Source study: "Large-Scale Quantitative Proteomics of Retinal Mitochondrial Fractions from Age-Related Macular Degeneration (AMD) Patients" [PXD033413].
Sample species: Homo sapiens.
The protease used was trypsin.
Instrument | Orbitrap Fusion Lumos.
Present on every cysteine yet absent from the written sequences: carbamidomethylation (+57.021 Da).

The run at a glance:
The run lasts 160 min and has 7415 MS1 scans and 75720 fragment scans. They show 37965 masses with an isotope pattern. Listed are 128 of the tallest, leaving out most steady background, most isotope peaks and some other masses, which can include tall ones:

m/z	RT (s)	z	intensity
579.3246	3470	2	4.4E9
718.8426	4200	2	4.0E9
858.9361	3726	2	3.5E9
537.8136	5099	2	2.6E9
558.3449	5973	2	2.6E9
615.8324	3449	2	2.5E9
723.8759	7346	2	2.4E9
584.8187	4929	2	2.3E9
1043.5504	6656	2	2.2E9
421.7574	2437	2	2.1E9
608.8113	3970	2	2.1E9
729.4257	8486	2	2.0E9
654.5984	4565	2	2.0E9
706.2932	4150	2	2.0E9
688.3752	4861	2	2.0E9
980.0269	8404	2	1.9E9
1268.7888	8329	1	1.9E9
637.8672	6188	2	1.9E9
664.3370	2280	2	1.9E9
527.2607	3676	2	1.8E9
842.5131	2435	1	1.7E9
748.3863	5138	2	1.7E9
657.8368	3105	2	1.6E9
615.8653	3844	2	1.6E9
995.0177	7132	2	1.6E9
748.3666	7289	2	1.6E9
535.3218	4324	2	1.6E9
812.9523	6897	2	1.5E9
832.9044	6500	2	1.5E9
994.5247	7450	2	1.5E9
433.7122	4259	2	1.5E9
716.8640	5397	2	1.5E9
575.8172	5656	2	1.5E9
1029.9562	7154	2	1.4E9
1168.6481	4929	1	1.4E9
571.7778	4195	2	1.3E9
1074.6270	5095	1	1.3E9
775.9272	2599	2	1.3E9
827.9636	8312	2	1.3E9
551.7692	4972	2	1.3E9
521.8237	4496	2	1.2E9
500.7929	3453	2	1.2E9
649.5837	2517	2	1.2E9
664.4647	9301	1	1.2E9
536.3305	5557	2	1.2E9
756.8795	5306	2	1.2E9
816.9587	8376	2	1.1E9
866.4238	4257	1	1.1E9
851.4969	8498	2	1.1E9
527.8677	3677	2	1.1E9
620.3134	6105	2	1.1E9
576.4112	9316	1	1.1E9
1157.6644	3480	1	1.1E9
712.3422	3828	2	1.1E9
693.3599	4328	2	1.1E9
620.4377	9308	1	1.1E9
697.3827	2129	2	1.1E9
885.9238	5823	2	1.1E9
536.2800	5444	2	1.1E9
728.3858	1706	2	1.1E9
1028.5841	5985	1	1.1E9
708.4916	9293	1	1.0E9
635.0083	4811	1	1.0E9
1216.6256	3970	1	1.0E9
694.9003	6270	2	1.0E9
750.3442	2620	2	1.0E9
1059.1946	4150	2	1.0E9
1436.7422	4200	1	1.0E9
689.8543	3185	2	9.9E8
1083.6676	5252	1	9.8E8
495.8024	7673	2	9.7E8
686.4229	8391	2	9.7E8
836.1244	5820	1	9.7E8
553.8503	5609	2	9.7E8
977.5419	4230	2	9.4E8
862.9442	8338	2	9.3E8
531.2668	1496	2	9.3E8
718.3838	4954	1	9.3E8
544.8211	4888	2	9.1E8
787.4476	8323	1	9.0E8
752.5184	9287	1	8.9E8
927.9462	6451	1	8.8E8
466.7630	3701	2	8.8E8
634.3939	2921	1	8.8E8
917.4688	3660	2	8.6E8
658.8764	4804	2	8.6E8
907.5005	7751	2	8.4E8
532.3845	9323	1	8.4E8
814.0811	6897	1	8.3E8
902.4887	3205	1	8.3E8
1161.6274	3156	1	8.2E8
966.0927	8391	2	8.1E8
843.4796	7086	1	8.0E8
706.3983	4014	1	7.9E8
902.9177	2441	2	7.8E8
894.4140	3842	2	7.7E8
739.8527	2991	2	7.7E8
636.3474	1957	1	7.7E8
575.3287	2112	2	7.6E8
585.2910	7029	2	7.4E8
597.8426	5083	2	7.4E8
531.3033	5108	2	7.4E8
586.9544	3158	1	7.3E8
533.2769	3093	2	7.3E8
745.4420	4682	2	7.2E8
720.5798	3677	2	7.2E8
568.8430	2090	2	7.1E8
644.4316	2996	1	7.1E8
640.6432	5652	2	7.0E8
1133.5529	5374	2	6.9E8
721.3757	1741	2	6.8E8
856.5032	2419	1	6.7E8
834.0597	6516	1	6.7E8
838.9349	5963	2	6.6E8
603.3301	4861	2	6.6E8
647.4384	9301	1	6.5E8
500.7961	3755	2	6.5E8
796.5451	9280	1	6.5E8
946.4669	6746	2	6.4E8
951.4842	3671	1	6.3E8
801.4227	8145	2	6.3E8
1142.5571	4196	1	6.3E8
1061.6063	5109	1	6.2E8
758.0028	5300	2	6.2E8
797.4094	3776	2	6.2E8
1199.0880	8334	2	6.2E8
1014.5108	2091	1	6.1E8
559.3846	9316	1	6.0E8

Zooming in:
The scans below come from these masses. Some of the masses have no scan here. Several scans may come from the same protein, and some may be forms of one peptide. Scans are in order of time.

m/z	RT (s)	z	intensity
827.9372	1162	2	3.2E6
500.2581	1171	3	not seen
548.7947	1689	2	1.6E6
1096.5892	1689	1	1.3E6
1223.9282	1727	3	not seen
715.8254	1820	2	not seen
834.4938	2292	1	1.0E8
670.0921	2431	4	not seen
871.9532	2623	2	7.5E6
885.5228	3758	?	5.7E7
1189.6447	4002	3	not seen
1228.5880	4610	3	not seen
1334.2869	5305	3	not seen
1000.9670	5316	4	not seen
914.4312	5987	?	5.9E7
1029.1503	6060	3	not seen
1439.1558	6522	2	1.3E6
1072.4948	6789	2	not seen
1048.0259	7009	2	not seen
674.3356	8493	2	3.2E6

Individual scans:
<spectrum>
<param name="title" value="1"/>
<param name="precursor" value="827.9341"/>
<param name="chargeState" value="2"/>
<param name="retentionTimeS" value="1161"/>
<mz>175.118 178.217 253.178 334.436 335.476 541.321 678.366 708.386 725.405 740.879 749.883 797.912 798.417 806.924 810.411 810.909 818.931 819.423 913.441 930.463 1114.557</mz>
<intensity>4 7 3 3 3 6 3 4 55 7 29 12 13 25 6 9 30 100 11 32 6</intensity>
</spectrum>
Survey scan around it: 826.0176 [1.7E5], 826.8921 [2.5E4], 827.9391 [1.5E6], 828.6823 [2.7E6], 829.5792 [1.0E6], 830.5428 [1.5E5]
Suggested sequence: RRVEHHDHAVVSGR
Confidence: high, 90%
Protein: Apoptosis-inducing factor 1, mitochondrial (AIFM1, O95831)
Annotation: 175.12 (y(1)); 725.41 (y(7)); 1114.56 (y(10)); 749.88 (y(13) 2+); 541.32 (b(4)); 930.46 (b(7)); 740.88 (b(13) 2+); 798.42 (b(6)-NH3); 913.44 (b(7)-NH3); 818.93 (p-H2O 2+); 819.42 (p-NH3 2+)

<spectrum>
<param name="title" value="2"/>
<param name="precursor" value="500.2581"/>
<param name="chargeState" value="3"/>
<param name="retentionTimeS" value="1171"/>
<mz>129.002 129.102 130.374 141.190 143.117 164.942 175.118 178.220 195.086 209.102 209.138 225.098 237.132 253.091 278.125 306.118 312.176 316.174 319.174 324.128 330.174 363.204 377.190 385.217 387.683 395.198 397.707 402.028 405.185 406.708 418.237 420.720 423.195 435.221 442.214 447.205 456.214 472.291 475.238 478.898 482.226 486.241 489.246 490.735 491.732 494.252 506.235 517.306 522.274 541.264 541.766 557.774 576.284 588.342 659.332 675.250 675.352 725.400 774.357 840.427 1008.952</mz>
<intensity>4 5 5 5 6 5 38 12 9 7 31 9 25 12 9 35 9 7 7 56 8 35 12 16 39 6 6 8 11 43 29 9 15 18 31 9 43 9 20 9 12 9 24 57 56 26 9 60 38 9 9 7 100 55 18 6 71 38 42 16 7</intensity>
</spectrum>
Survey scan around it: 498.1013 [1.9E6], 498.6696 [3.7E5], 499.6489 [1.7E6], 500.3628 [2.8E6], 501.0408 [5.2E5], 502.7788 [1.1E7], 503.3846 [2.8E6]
Relative to scan 1, the neutral mass is about 156.10 Da lighter. The peaks in common include that scan's y(1) and y(7). Moved by the same mass: scan 1's b(4) to 385.22 (b(3) here), b(7) to 774.36 (b(6) here).
Suggested sequence: RVEHHDHAVVSGR
Confidence: very high, 99%
Protein: Apoptosis-inducing factor 1, mitochondrial (AIFM1, O95831)
Annotation: 175.12 (y(1)); 319.17 (y(3)); 418.24 (y(4)); 517.31 (y(5)); 588.34 (y(6)); 725.40 (y(7)); 363.20 (y(7) 2+); 840.43 (y(8)); 420.72 (y(8) 2+); 489.25 (y(9) 2+); 557.77 (y(10) 2+); 385.22 (b(3)); 522.27 (b(4)); 659.33 (b(5)); 330.17 (b(5) 2+); 774.36 (b(6)); 387.68 (b(6) 2+); 456.21 (b(7) 2+); 491.73 (b(8) 2+); 541.26 (b(9) 2+); 447.21 (b(7)-H2O 2+); 494.25 (p-H2O 3+); 209.10 (internal HA); 225.10 (internal HD-CO); 253.09 (internal HD); 324.13 (internal DHA); 423.20 (internal DHAV); 541.77 (b(9) 2+ isotope)

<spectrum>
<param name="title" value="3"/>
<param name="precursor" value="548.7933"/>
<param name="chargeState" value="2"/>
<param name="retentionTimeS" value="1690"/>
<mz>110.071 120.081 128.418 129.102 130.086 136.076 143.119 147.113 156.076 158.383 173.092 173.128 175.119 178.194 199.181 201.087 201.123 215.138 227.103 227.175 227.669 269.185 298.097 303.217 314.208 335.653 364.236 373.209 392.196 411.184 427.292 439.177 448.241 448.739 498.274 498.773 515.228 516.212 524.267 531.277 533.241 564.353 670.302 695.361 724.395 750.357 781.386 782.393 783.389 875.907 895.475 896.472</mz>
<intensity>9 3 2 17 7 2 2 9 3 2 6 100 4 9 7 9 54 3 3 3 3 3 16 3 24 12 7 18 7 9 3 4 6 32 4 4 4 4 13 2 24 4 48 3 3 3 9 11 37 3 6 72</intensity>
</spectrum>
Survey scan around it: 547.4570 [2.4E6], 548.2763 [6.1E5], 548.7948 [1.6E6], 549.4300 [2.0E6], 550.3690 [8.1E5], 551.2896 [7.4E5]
Suggested sequence: TVLIHCPEK
Confidence: very high, 99%
Protein: Poly(A) RNA polymerase, mitochondrial (MTPAP, Q9NVV4)
Annotation: 147.11 (y(1)); 373.21 (y(3)); 533.24 (y(4)); 670.30 (y(5)); 335.65 (y(5) 2+); 783.39 (y(6)); 392.20 (y(6) 2+); 896.47 (y(7)); 448.74 (y(7) 2+); 498.27 (y(8) 2+); 201.12 (b(2)); 314.21 (b(3)); 427.29 (b(4)); 564.35 (b(5)); 724.40 (b(6)); 129.10 (y(1)-H2O); 130.09 (y(1)-NH3); 515.23 (y(4)-H2O); 516.21 (y(4)-NH3); 173.13 (a(2)); 199.18 (internal LI-CO); 227.10 (internal PE); 227.18 (internal LI); 298.10 (internal HC); 364.24 (internal LIH); 411.18 (internal IHC); 524.27 (internal LIHC); 110.07 (imm H); 498.77 (y(8) 2+ isotope)

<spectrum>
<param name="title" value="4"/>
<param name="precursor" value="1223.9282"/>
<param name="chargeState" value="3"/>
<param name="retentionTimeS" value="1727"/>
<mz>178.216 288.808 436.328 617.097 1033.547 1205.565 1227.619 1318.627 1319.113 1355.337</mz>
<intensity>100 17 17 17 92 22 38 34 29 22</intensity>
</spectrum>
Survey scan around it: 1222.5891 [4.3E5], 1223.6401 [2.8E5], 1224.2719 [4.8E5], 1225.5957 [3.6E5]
Suggested sequence: TVTDMLMTICARIGITNHDEYSLVRELMEEK picked at isotope +1
Confidence: low, 60%
Protein: Talin-1 (TLN1, Q9Y490), if the peptide is right
Annotation: 1033.55 (y(8)); 1318.63 (b(23) 2+)

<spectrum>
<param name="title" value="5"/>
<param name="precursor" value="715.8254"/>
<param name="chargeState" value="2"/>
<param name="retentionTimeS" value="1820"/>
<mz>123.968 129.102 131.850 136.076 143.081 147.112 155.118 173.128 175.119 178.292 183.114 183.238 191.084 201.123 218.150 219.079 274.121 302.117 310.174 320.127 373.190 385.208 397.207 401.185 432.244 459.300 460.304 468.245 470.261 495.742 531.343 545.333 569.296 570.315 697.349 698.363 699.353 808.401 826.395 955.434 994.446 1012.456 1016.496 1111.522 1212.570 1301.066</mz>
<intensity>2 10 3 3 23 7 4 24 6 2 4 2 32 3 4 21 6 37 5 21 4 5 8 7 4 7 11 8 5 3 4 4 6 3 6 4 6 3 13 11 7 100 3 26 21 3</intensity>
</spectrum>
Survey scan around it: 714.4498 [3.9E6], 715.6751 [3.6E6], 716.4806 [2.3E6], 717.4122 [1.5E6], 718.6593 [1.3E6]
Suggested sequence: SMTVGEEQTASYK
Confidence: very high, 99%
Protein: Isoform 3 of Microtubule-associated protein 4 (MAP4, P27816-3)
Annotation: 147.11 (y(1)); 310.17 (y(2)); 397.21 (y(3)); 468.25 (y(4)); 569.30 (y(5)); 697.35 (y(6)); 826.40 (y(7)); 955.43 (y(8)); 1012.46 (y(9)); 1111.52 (y(10)); 1212.57 (y(11)); 219.08 (b(2)); 320.13 (b(3)); 129.10 (y(1)-H2O); 994.45 (y(9)-H2O); 302.12 (b(3)-H2O); 401.19 (b(4)-H2O); 191.08 (a(2)); 173.13 (internal TV-CO); 183.11 (internal TV-H2O); 201.12 (internal TV); 136.08 (imm Y)

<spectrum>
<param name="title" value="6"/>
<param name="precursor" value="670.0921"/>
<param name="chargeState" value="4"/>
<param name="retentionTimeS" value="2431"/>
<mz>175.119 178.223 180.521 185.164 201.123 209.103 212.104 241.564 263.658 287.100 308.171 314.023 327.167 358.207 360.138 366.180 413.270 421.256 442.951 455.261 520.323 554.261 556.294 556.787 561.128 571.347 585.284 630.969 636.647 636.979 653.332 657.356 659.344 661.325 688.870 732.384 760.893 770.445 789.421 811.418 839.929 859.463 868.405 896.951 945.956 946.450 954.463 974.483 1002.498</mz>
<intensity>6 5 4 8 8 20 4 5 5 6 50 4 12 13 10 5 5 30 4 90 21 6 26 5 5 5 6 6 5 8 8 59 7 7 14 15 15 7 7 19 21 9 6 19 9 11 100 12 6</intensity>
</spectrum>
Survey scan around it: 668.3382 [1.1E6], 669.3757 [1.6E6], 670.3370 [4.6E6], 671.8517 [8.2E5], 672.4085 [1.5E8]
Suggested sequence: DGIARPEEGRPVVSGTGNDITTPPNK
Confidence: high, 90%
Protein: Isoform 3 of Microtubule-associated protein 4 (MAP4, P27816-3)
Annotation: 358.21 (y(3)); 455.26 (y(4)); 657.36 (y(6)); 770.45 (y(7)); 688.87 (b(13) 2+); 732.38 (b(14) 2+); 760.89 (b(15) 2+); 811.42 (b(16) 2+); 839.93 (b(17) 2+); 896.95 (b(18) 2+); 954.46 (b(19) 2+); 636.65 (b(19) 3+); 945.96 (b(19)-NH3 2+); 1002.50 (b(20)-NH3 2+); 212.10 (internal PN); 287.10 (internal GND); 636.98 (b(19) 3+ isotope); 946.45 (b(19)-NH3 2+ isotope)

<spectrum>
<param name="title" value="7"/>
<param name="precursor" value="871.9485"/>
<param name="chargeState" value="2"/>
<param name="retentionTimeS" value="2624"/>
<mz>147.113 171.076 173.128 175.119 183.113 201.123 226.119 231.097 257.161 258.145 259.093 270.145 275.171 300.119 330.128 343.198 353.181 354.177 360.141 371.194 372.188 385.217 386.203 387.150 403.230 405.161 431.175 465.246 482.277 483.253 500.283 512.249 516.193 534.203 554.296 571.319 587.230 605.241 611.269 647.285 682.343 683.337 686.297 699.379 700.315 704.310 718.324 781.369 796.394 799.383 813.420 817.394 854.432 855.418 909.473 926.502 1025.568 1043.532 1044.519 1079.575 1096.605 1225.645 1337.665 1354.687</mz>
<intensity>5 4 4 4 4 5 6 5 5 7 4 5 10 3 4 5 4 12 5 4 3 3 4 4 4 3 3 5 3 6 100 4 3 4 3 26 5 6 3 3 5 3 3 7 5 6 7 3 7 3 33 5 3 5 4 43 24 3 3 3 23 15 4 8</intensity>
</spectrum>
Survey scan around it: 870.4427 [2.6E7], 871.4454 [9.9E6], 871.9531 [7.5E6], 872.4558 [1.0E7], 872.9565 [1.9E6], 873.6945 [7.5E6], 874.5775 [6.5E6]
Suggested sequence: LSSTEEAVLNQAPQQK
Confidence: very high, 99%
Protein: Isoform 3 of Microtubule-associated protein 4 (MAP4, P27816-3)
Annotation: 147.11 (y(1)); 275.17 (y(2)); 403.23 (y(3)); 500.28 (y(4)); 571.32 (y(5)); 699.38 (y(6)); 813.42 (y(7)); 926.50 (y(8)); 1025.57 (y(9)); 1096.61 (y(10)); 1225.65 (y(11)); 1354.69 (y(12)); 201.12 (b(2)); 647.29 (b(6)); 718.32 (b(7)); 817.39 (b(8)); 1044.52 (b(10)); 257.16 (y(2)-H2O); 258.15 (y(2)-NH3); 385.22 (y(3)-H2O); 386.20 (y(3)-NH3); 483.25 (y(4)-NH3); 554.30 (y(5)-NH3); 682.34 (y(6)-NH3); 796.39 (y(7)-NH3); 909.47 (y(8)-NH3); 1079.58 (y(10)-NH3); 1337.67 (y(12)-NH3); 183.11 (b(2)-H2O); 270.15 (b(3)-H2O); 371.19 (b(4)-H2O); 700.32 (b(7)-H2O); 799.38 (b(8)-H2O); 173.13 (a(2)); 226.12 (internal PQ); 231.10 (internal TE); 259.09 (internal EE); 330.13 (internal EEA); 354.18 (internal PQQ); 360.14 (internal TEE); 405.16 (internal SSTE); 431.18 (internal TEEA)

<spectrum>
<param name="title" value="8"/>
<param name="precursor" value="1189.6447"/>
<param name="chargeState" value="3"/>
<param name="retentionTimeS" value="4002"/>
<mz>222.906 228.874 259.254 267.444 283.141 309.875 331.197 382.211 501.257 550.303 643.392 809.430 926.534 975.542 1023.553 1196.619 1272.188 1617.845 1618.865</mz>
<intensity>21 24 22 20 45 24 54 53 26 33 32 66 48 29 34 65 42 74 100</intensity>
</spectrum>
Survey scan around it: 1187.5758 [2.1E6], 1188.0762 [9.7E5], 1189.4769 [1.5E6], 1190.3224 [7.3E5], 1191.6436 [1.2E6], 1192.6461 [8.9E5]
Suggested sequence: VPANPASVSTVPSKLPTSSKPPGAVPSNALTNPAPSK picked at isotope +1
Confidence: low, 60%
Protein: Mitochondrial antiviral-signaling protein (MAVS, Q7Z434), if the peptide is right
Annotation: 331.20 (y(3)); 1196.62 (y(12)); 1617.85 (y(17)); 809.43 (y(17) 2+); 1272.19 (y(26) 2+); 382.21 (b(4)); 550.30 (b(6)); 1023.55 (b(11)); 283.14 (internal PAN)

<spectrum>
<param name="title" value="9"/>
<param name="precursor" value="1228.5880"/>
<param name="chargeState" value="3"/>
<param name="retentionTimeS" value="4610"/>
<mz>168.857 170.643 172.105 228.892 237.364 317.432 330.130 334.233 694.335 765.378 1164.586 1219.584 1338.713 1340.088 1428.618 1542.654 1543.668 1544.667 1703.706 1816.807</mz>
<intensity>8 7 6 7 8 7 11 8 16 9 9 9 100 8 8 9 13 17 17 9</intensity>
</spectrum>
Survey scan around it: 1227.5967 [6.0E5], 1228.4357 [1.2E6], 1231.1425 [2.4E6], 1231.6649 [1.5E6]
Suggested sequence: not identified

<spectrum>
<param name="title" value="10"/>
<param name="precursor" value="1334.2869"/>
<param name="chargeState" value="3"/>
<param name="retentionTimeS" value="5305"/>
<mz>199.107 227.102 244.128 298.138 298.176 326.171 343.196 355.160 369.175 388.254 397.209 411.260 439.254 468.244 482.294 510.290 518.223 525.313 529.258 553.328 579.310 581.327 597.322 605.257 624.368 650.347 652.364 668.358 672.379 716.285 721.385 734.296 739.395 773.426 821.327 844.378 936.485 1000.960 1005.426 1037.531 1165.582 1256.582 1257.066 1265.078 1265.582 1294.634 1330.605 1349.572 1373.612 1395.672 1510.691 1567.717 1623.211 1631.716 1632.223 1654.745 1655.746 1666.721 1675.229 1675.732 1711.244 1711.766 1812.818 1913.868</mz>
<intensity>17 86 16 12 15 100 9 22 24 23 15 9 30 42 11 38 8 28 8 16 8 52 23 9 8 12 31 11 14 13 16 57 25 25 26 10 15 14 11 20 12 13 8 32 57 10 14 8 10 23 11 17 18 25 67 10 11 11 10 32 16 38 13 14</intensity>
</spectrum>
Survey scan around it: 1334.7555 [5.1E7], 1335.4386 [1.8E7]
Suggested sequence: AAPEVLASPEQYTDPSSSAVSTTGSGDTEQTYTFHGALK
Confidence: very high, 99%
Protein: Transmembrane protein 72 (TMEM72, A0PK05)
Annotation: 388.25 (y(4)); 525.31 (y(5)); 672.38 (y(6)); 773.43 (y(7)); 936.49 (y(8)); 1037.53 (y(9)); 1165.58 (y(10)); 1294.63 (y(11)); 1395.67 (y(12)); 1510.69 (y(13)); 1567.72 (y(14)); 1654.75 (y(15)); 1711.77 (y(16)); 1812.82 (y(17)); 1913.87 (y(18)); 1000.96 (y(19) 2+); 1265.08 (y(25) 2+); 1631.72 (y(31) 2+); 1675.23 (y(32) 2+); 369.18 (b(4)); 468.24 (b(5)); 581.33 (b(6)); 652.36 (b(7)); 739.40 (b(8)); 1256.58 (y(25)-NH3 2+); 1623.21 (y(31)-NH3 2+); 1666.72 (y(32)-NH3 2+); 721.39 (b(8)-H2O); 553.33 (a(6)); 624.37 (a(7)); 199.11 (internal PE-CO); 227.10 (internal PE); 298.14 (internal APE); 326.17 (internal PEV); 355.16 (internal PEQ); 439.25 (internal PEVL); 510.29 (internal PEVLA); 518.22 (internal PEQY); 529.26 (internal PSSSAV); 597.32 (internal PEVLAS); 734.30 (internal PEQYTD); 1265.58 (y(25) 2+ isotope); 1632.22 (y(31) 2+ isotope); 1655.75 (y(15) isotope); 1675.73 (y(32) 2+ isotope)

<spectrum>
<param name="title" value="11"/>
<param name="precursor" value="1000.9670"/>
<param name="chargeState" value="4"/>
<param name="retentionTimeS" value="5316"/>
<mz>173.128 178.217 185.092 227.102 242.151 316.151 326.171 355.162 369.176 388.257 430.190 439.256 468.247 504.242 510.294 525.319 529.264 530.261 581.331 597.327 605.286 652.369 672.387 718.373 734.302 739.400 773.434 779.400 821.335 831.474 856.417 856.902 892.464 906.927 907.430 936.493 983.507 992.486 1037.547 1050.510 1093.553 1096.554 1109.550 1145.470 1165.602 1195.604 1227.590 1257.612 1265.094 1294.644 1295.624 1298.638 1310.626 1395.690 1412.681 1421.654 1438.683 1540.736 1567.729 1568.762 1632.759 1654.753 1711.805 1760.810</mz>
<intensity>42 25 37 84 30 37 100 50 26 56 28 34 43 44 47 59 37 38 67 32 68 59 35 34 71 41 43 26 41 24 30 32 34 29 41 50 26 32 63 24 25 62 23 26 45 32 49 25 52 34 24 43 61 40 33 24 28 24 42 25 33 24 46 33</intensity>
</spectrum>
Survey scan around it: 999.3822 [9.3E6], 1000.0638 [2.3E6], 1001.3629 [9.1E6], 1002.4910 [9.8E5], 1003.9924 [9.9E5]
The same neutral mass as scan 10, in a different charge state and at about the same time. Shared peaks include that scan's y(8), y(9), y(10), y(11), y(12), y(14), y(15) and y(25) 2+.
Suggested sequence: AAPEVLASPEQYTDPSSSAVSTTGSGDTEQTYTFHGALK
Confidence: very high, 99%
Protein: Transmembrane protein 72 (TMEM72, A0PK05)
Annotation: 388.26 (y(4)); 525.32 (y(5)); 672.39 (y(6)); 773.43 (y(7)); 936.49 (y(8)); 1037.55 (y(9)); 1165.60 (y(10)); 1294.64 (y(11)); 1395.69 (y(12)); 504.24 (y(13) 3+); 1567.73 (y(14)); 1654.75 (y(15)); 1711.81 (y(16)); 906.93 (y(17) 2+); 1050.51 (y(20) 2+); 1265.09 (y(25) 2+); 1310.63 (y(38) 3+); 369.18 (b(4)); 468.25 (b(5)); 581.33 (b(6)); 652.37 (b(7)); 739.40 (b(8)); 1093.55 (b(11)); 242.15 (internal GAL); 326.17 (internal PEV); 355.16 (internal PEQ); 439.26 (internal PEVL); 510.29 (internal PEVLA); 529.26 (internal PSSSAV); 597.33 (internal PEVLAS); 734.30 (internal PEQYTD); 907.43 (y(17) 2+ isotope)
Further peaks fit a co-eluting peptide: TVDFTQDSNYLLTGGQDK/2 at m/z 1001.47, with 316.15 (b(3)); 605.29 (y(6)); 718.37 (y(7)); 1195.60 (y(11)); 1438.68 (y(13))

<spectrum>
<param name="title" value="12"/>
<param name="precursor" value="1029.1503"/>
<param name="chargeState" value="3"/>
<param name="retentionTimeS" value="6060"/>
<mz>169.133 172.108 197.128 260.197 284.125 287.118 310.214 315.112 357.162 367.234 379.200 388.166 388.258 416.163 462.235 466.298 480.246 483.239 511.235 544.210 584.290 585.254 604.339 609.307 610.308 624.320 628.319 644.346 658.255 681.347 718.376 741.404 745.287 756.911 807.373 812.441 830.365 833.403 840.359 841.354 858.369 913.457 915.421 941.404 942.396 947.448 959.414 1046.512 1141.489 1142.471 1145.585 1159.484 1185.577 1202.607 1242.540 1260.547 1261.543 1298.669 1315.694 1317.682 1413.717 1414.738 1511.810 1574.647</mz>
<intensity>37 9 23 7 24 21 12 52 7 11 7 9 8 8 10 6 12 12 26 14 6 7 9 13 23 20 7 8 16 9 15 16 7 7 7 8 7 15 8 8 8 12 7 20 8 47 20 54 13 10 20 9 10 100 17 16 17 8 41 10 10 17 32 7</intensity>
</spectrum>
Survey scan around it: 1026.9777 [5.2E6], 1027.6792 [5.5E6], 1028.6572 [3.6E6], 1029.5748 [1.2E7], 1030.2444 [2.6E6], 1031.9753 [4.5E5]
Suggested sequence: EATPGEMENSITPGCPVIGVVNDNSEQLK
Confidence: very high, 99%
Protein: Isoform 3 of Microtubule-associated protein 4 (MAP4, P27816-3)
Annotation: 260.20 (y(2)); 388.26 (y(3)); 604.34 (y(5)); 718.38 (y(6)); 833.40 (y(7)); 947.45 (y(8)); 1046.51 (y(9)); 1145.59 (y(10)); 1202.61 (y(11)); 1315.69 (y(12)); 1511.81 (y(14)); 913.46 (y(17) 2+); 1185.58 (y(22) 2+); 585.25 (b(6)); 1159.48 (b(11)); 1260.55 (b(12)); 1574.65 (b(15)); 1298.67 (y(12)-NH3); 284.13 (b(3)-H2O); 1141.49 (b(11)-H2O); 1142.47 (b(11)-NH3); 1242.54 (b(12)-H2O); 169.13 (internal PV-CO); 197.13 (internal PV); 310.21 (internal PVI); 315.11 (internal PGC); 357.16 (internal CPV); 367.23 (internal PVIG); 416.16 (internal TPGC); 511.24 (internal PGCPV); 544.21 (internal PGEME); 624.32 (internal PGCPVI); 658.26 (internal PGEMEN); 1261.54 (b(12) isotope)

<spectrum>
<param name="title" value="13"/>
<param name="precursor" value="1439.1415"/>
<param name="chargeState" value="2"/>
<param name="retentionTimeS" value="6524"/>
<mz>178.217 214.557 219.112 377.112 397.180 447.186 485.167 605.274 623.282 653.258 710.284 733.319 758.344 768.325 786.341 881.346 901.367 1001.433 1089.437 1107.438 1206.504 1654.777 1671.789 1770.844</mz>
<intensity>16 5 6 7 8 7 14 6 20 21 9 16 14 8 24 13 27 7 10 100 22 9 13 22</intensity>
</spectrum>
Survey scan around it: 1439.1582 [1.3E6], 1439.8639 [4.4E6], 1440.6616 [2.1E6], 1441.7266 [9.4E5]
Suggested sequence: TCDIKDPSQNINWVVPEGGGGPAYN(deam)GM
Confidence: low, 60%
Protein: Electron transfer flavoprotein-ubiquinone oxidoreductase, mitochondrial (ETFDH, Q16134), if the peptide is right
Annotation: 485.17 (y(4)); 653.26 (y(6)); 710.28 (y(7)); 881.35 (y(10)); 1107.44 (y(12)); 1206.50 (y(13)); 377.11 (b(3)); 733.32 (b(6)); 1671.79 (b(14)); 1770.84 (b(15)); 1089.44 (y(12)-H2O); 447.19 (internal PAYN(deam))

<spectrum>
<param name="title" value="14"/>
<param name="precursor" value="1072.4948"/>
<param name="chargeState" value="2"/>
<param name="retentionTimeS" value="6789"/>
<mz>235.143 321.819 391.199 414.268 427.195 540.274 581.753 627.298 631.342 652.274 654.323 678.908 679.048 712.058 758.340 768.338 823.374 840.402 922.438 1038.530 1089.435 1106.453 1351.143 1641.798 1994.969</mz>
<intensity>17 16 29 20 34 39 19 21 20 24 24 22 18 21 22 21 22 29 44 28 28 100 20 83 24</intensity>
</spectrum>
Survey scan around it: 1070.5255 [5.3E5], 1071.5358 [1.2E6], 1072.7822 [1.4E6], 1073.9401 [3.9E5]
Suggested sequence: PSQNINWVVPEGGGGPAYNGM
Confidence: high, 90%
Protein: Electron transfer flavoprotein-ubiquinone oxidoreductase, mitochondrial (ETFDH, Q16134)
Annotation: 652.27 (y(6)); 1106.45 (y(12)); 427.20 (b(4)); 540.27 (b(5)); 654.32 (b(6)); 840.40 (b(7)); 1038.53 (b(9)); 1994.97 (b(20)); 1089.44 (y(12)-NH3); 823.37 (b(7)-NH3); 922.44 (b(8)-NH3)

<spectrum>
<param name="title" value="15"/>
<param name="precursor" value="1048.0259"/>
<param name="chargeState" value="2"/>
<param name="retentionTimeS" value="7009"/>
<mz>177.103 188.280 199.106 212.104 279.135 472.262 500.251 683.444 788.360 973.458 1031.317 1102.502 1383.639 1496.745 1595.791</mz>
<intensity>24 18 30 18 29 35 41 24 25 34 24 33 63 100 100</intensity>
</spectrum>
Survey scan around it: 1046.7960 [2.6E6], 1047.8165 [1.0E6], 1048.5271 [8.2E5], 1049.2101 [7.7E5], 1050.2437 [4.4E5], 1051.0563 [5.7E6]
Suggested sequence: TPMGIVLD(-h2o)ALEQQEEGINR
Confidence: low, 40%
Protein: PRA1 family protein 3 (ARL6IP5, O75915), if the peptide is right
Annotation: 973.46 (y(8)); 1102.50 (y(9)); 1383.64 (y(12)); 1496.75 (y(13)); 1595.79 (y(14)); 199.11 (b(2)); 500.25 (b(5))

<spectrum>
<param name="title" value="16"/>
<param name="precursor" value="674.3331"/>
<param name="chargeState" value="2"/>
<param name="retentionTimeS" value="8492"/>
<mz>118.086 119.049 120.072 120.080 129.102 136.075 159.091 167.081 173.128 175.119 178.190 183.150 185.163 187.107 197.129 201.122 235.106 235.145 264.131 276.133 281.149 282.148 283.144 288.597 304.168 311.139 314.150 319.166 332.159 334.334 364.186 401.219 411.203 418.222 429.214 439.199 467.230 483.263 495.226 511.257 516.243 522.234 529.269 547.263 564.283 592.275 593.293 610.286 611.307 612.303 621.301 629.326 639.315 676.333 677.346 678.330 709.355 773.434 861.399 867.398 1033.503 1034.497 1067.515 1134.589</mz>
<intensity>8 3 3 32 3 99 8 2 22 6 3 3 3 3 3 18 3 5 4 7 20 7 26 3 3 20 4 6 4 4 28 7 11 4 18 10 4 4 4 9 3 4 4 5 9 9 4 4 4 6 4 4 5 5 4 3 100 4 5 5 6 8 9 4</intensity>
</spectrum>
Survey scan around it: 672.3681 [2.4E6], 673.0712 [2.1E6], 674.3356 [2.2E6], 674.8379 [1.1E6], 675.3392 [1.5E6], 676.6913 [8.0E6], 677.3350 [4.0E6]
Suggested sequence: SIYFQPPSFYV
Confidence: very high, 99%
Protein: Apoptosis-inducing factor 1, mitochondrial (AIFM1, O95831)
Annotation: 118.09 (y(1)); 281.15 (y(2)); 612.30 (y(5)); 709.36 (y(6)); 201.12 (b(2)); 364.19 (b(3)); 511.26 (b(4)); 639.32 (b(5)); 1067.52 (b(9)); 621.30 (b(5)-H2O); 173.13 (a(2)); 483.26 (a(4)); 235.11 (internal SF); 276.13 (internal FQ); 283.14 (internal YF-CO); 311.14 (internal YF); 314.15 (internal PSF-H2O); 332.16 (internal PSF); 429.21 (internal PPSF); 439.20 (internal YFQ); 495.23 (internal PSFY); 592.28 (internal PPSFY); 120.08 (imm F); 136.08 (imm Y)

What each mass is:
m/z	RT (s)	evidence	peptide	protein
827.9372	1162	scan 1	RRVEHHDHAVVSGR	AIFM1
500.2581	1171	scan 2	RVEHHDHAVVSGR	AIFM1
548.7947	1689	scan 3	TVLIHCPEK	MTPAP
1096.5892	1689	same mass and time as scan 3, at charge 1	TVLIHCPEK	MTPAP
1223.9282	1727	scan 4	TVTDMLMTICARIGITNHDEYSLVRELMEEK picked at isotope +1 (uncertain)	TLN1, if the peptide is right
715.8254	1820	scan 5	SMTVGEEQTASYK	MAP4
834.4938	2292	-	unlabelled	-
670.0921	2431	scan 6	DGIARPEEGRPVVSGTGNDITTPPNK	MAP4
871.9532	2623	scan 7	LSSTEEAVLNQAPQQK	MAP4
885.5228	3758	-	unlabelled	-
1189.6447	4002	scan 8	VPANPASVSTVPSKLPTSSKPPGAVPSNALTNPAPSK picked at isotope +1 (uncertain)	MAVS, if the peptide is right
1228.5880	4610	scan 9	unlabelled	-
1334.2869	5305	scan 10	AAPEVLASPEQYTDPSSSAVSTTGSGDTEQTYTFHGALK	TMEM72
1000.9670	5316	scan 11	AAPEVLASPEQYTDPSSSAVSTTGSGDTEQTYTFHGALK	TMEM72
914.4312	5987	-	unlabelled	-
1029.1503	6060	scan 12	EATPGEMENSITPGCPVIGVVNDNSEQLK	MAP4
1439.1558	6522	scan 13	TCDIKDPSQNINWVVPEGGGGPAYN(deam)GM (uncertain)	ETFDH, if the peptide is right
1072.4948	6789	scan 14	PSQNINWVVPEGGGGPAYNGM	ETFDH
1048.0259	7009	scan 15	TPMGIVLD(-h2o)ALEQQEEGINR (only a guess)	ARL6IP5, if the peptide is right
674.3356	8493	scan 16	SIYFQPPSFYV	AIFM1

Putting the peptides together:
- Scans 1, 2 and 16: 3 peptides of Apoptosis-inducing factor 1, mitochondrial (AIFM1, O95831). These scans cover residues 202-212 and 450-463 of its 613 residues.
- Scans 5, 6, 7 and 12: 4 peptides of Isoform 3 of Microtubule-associated protein 4 (MAP4, P27816-3). These scans cover residues 200-228, 279-294, 356-368 and 489-514 of its 539 residues.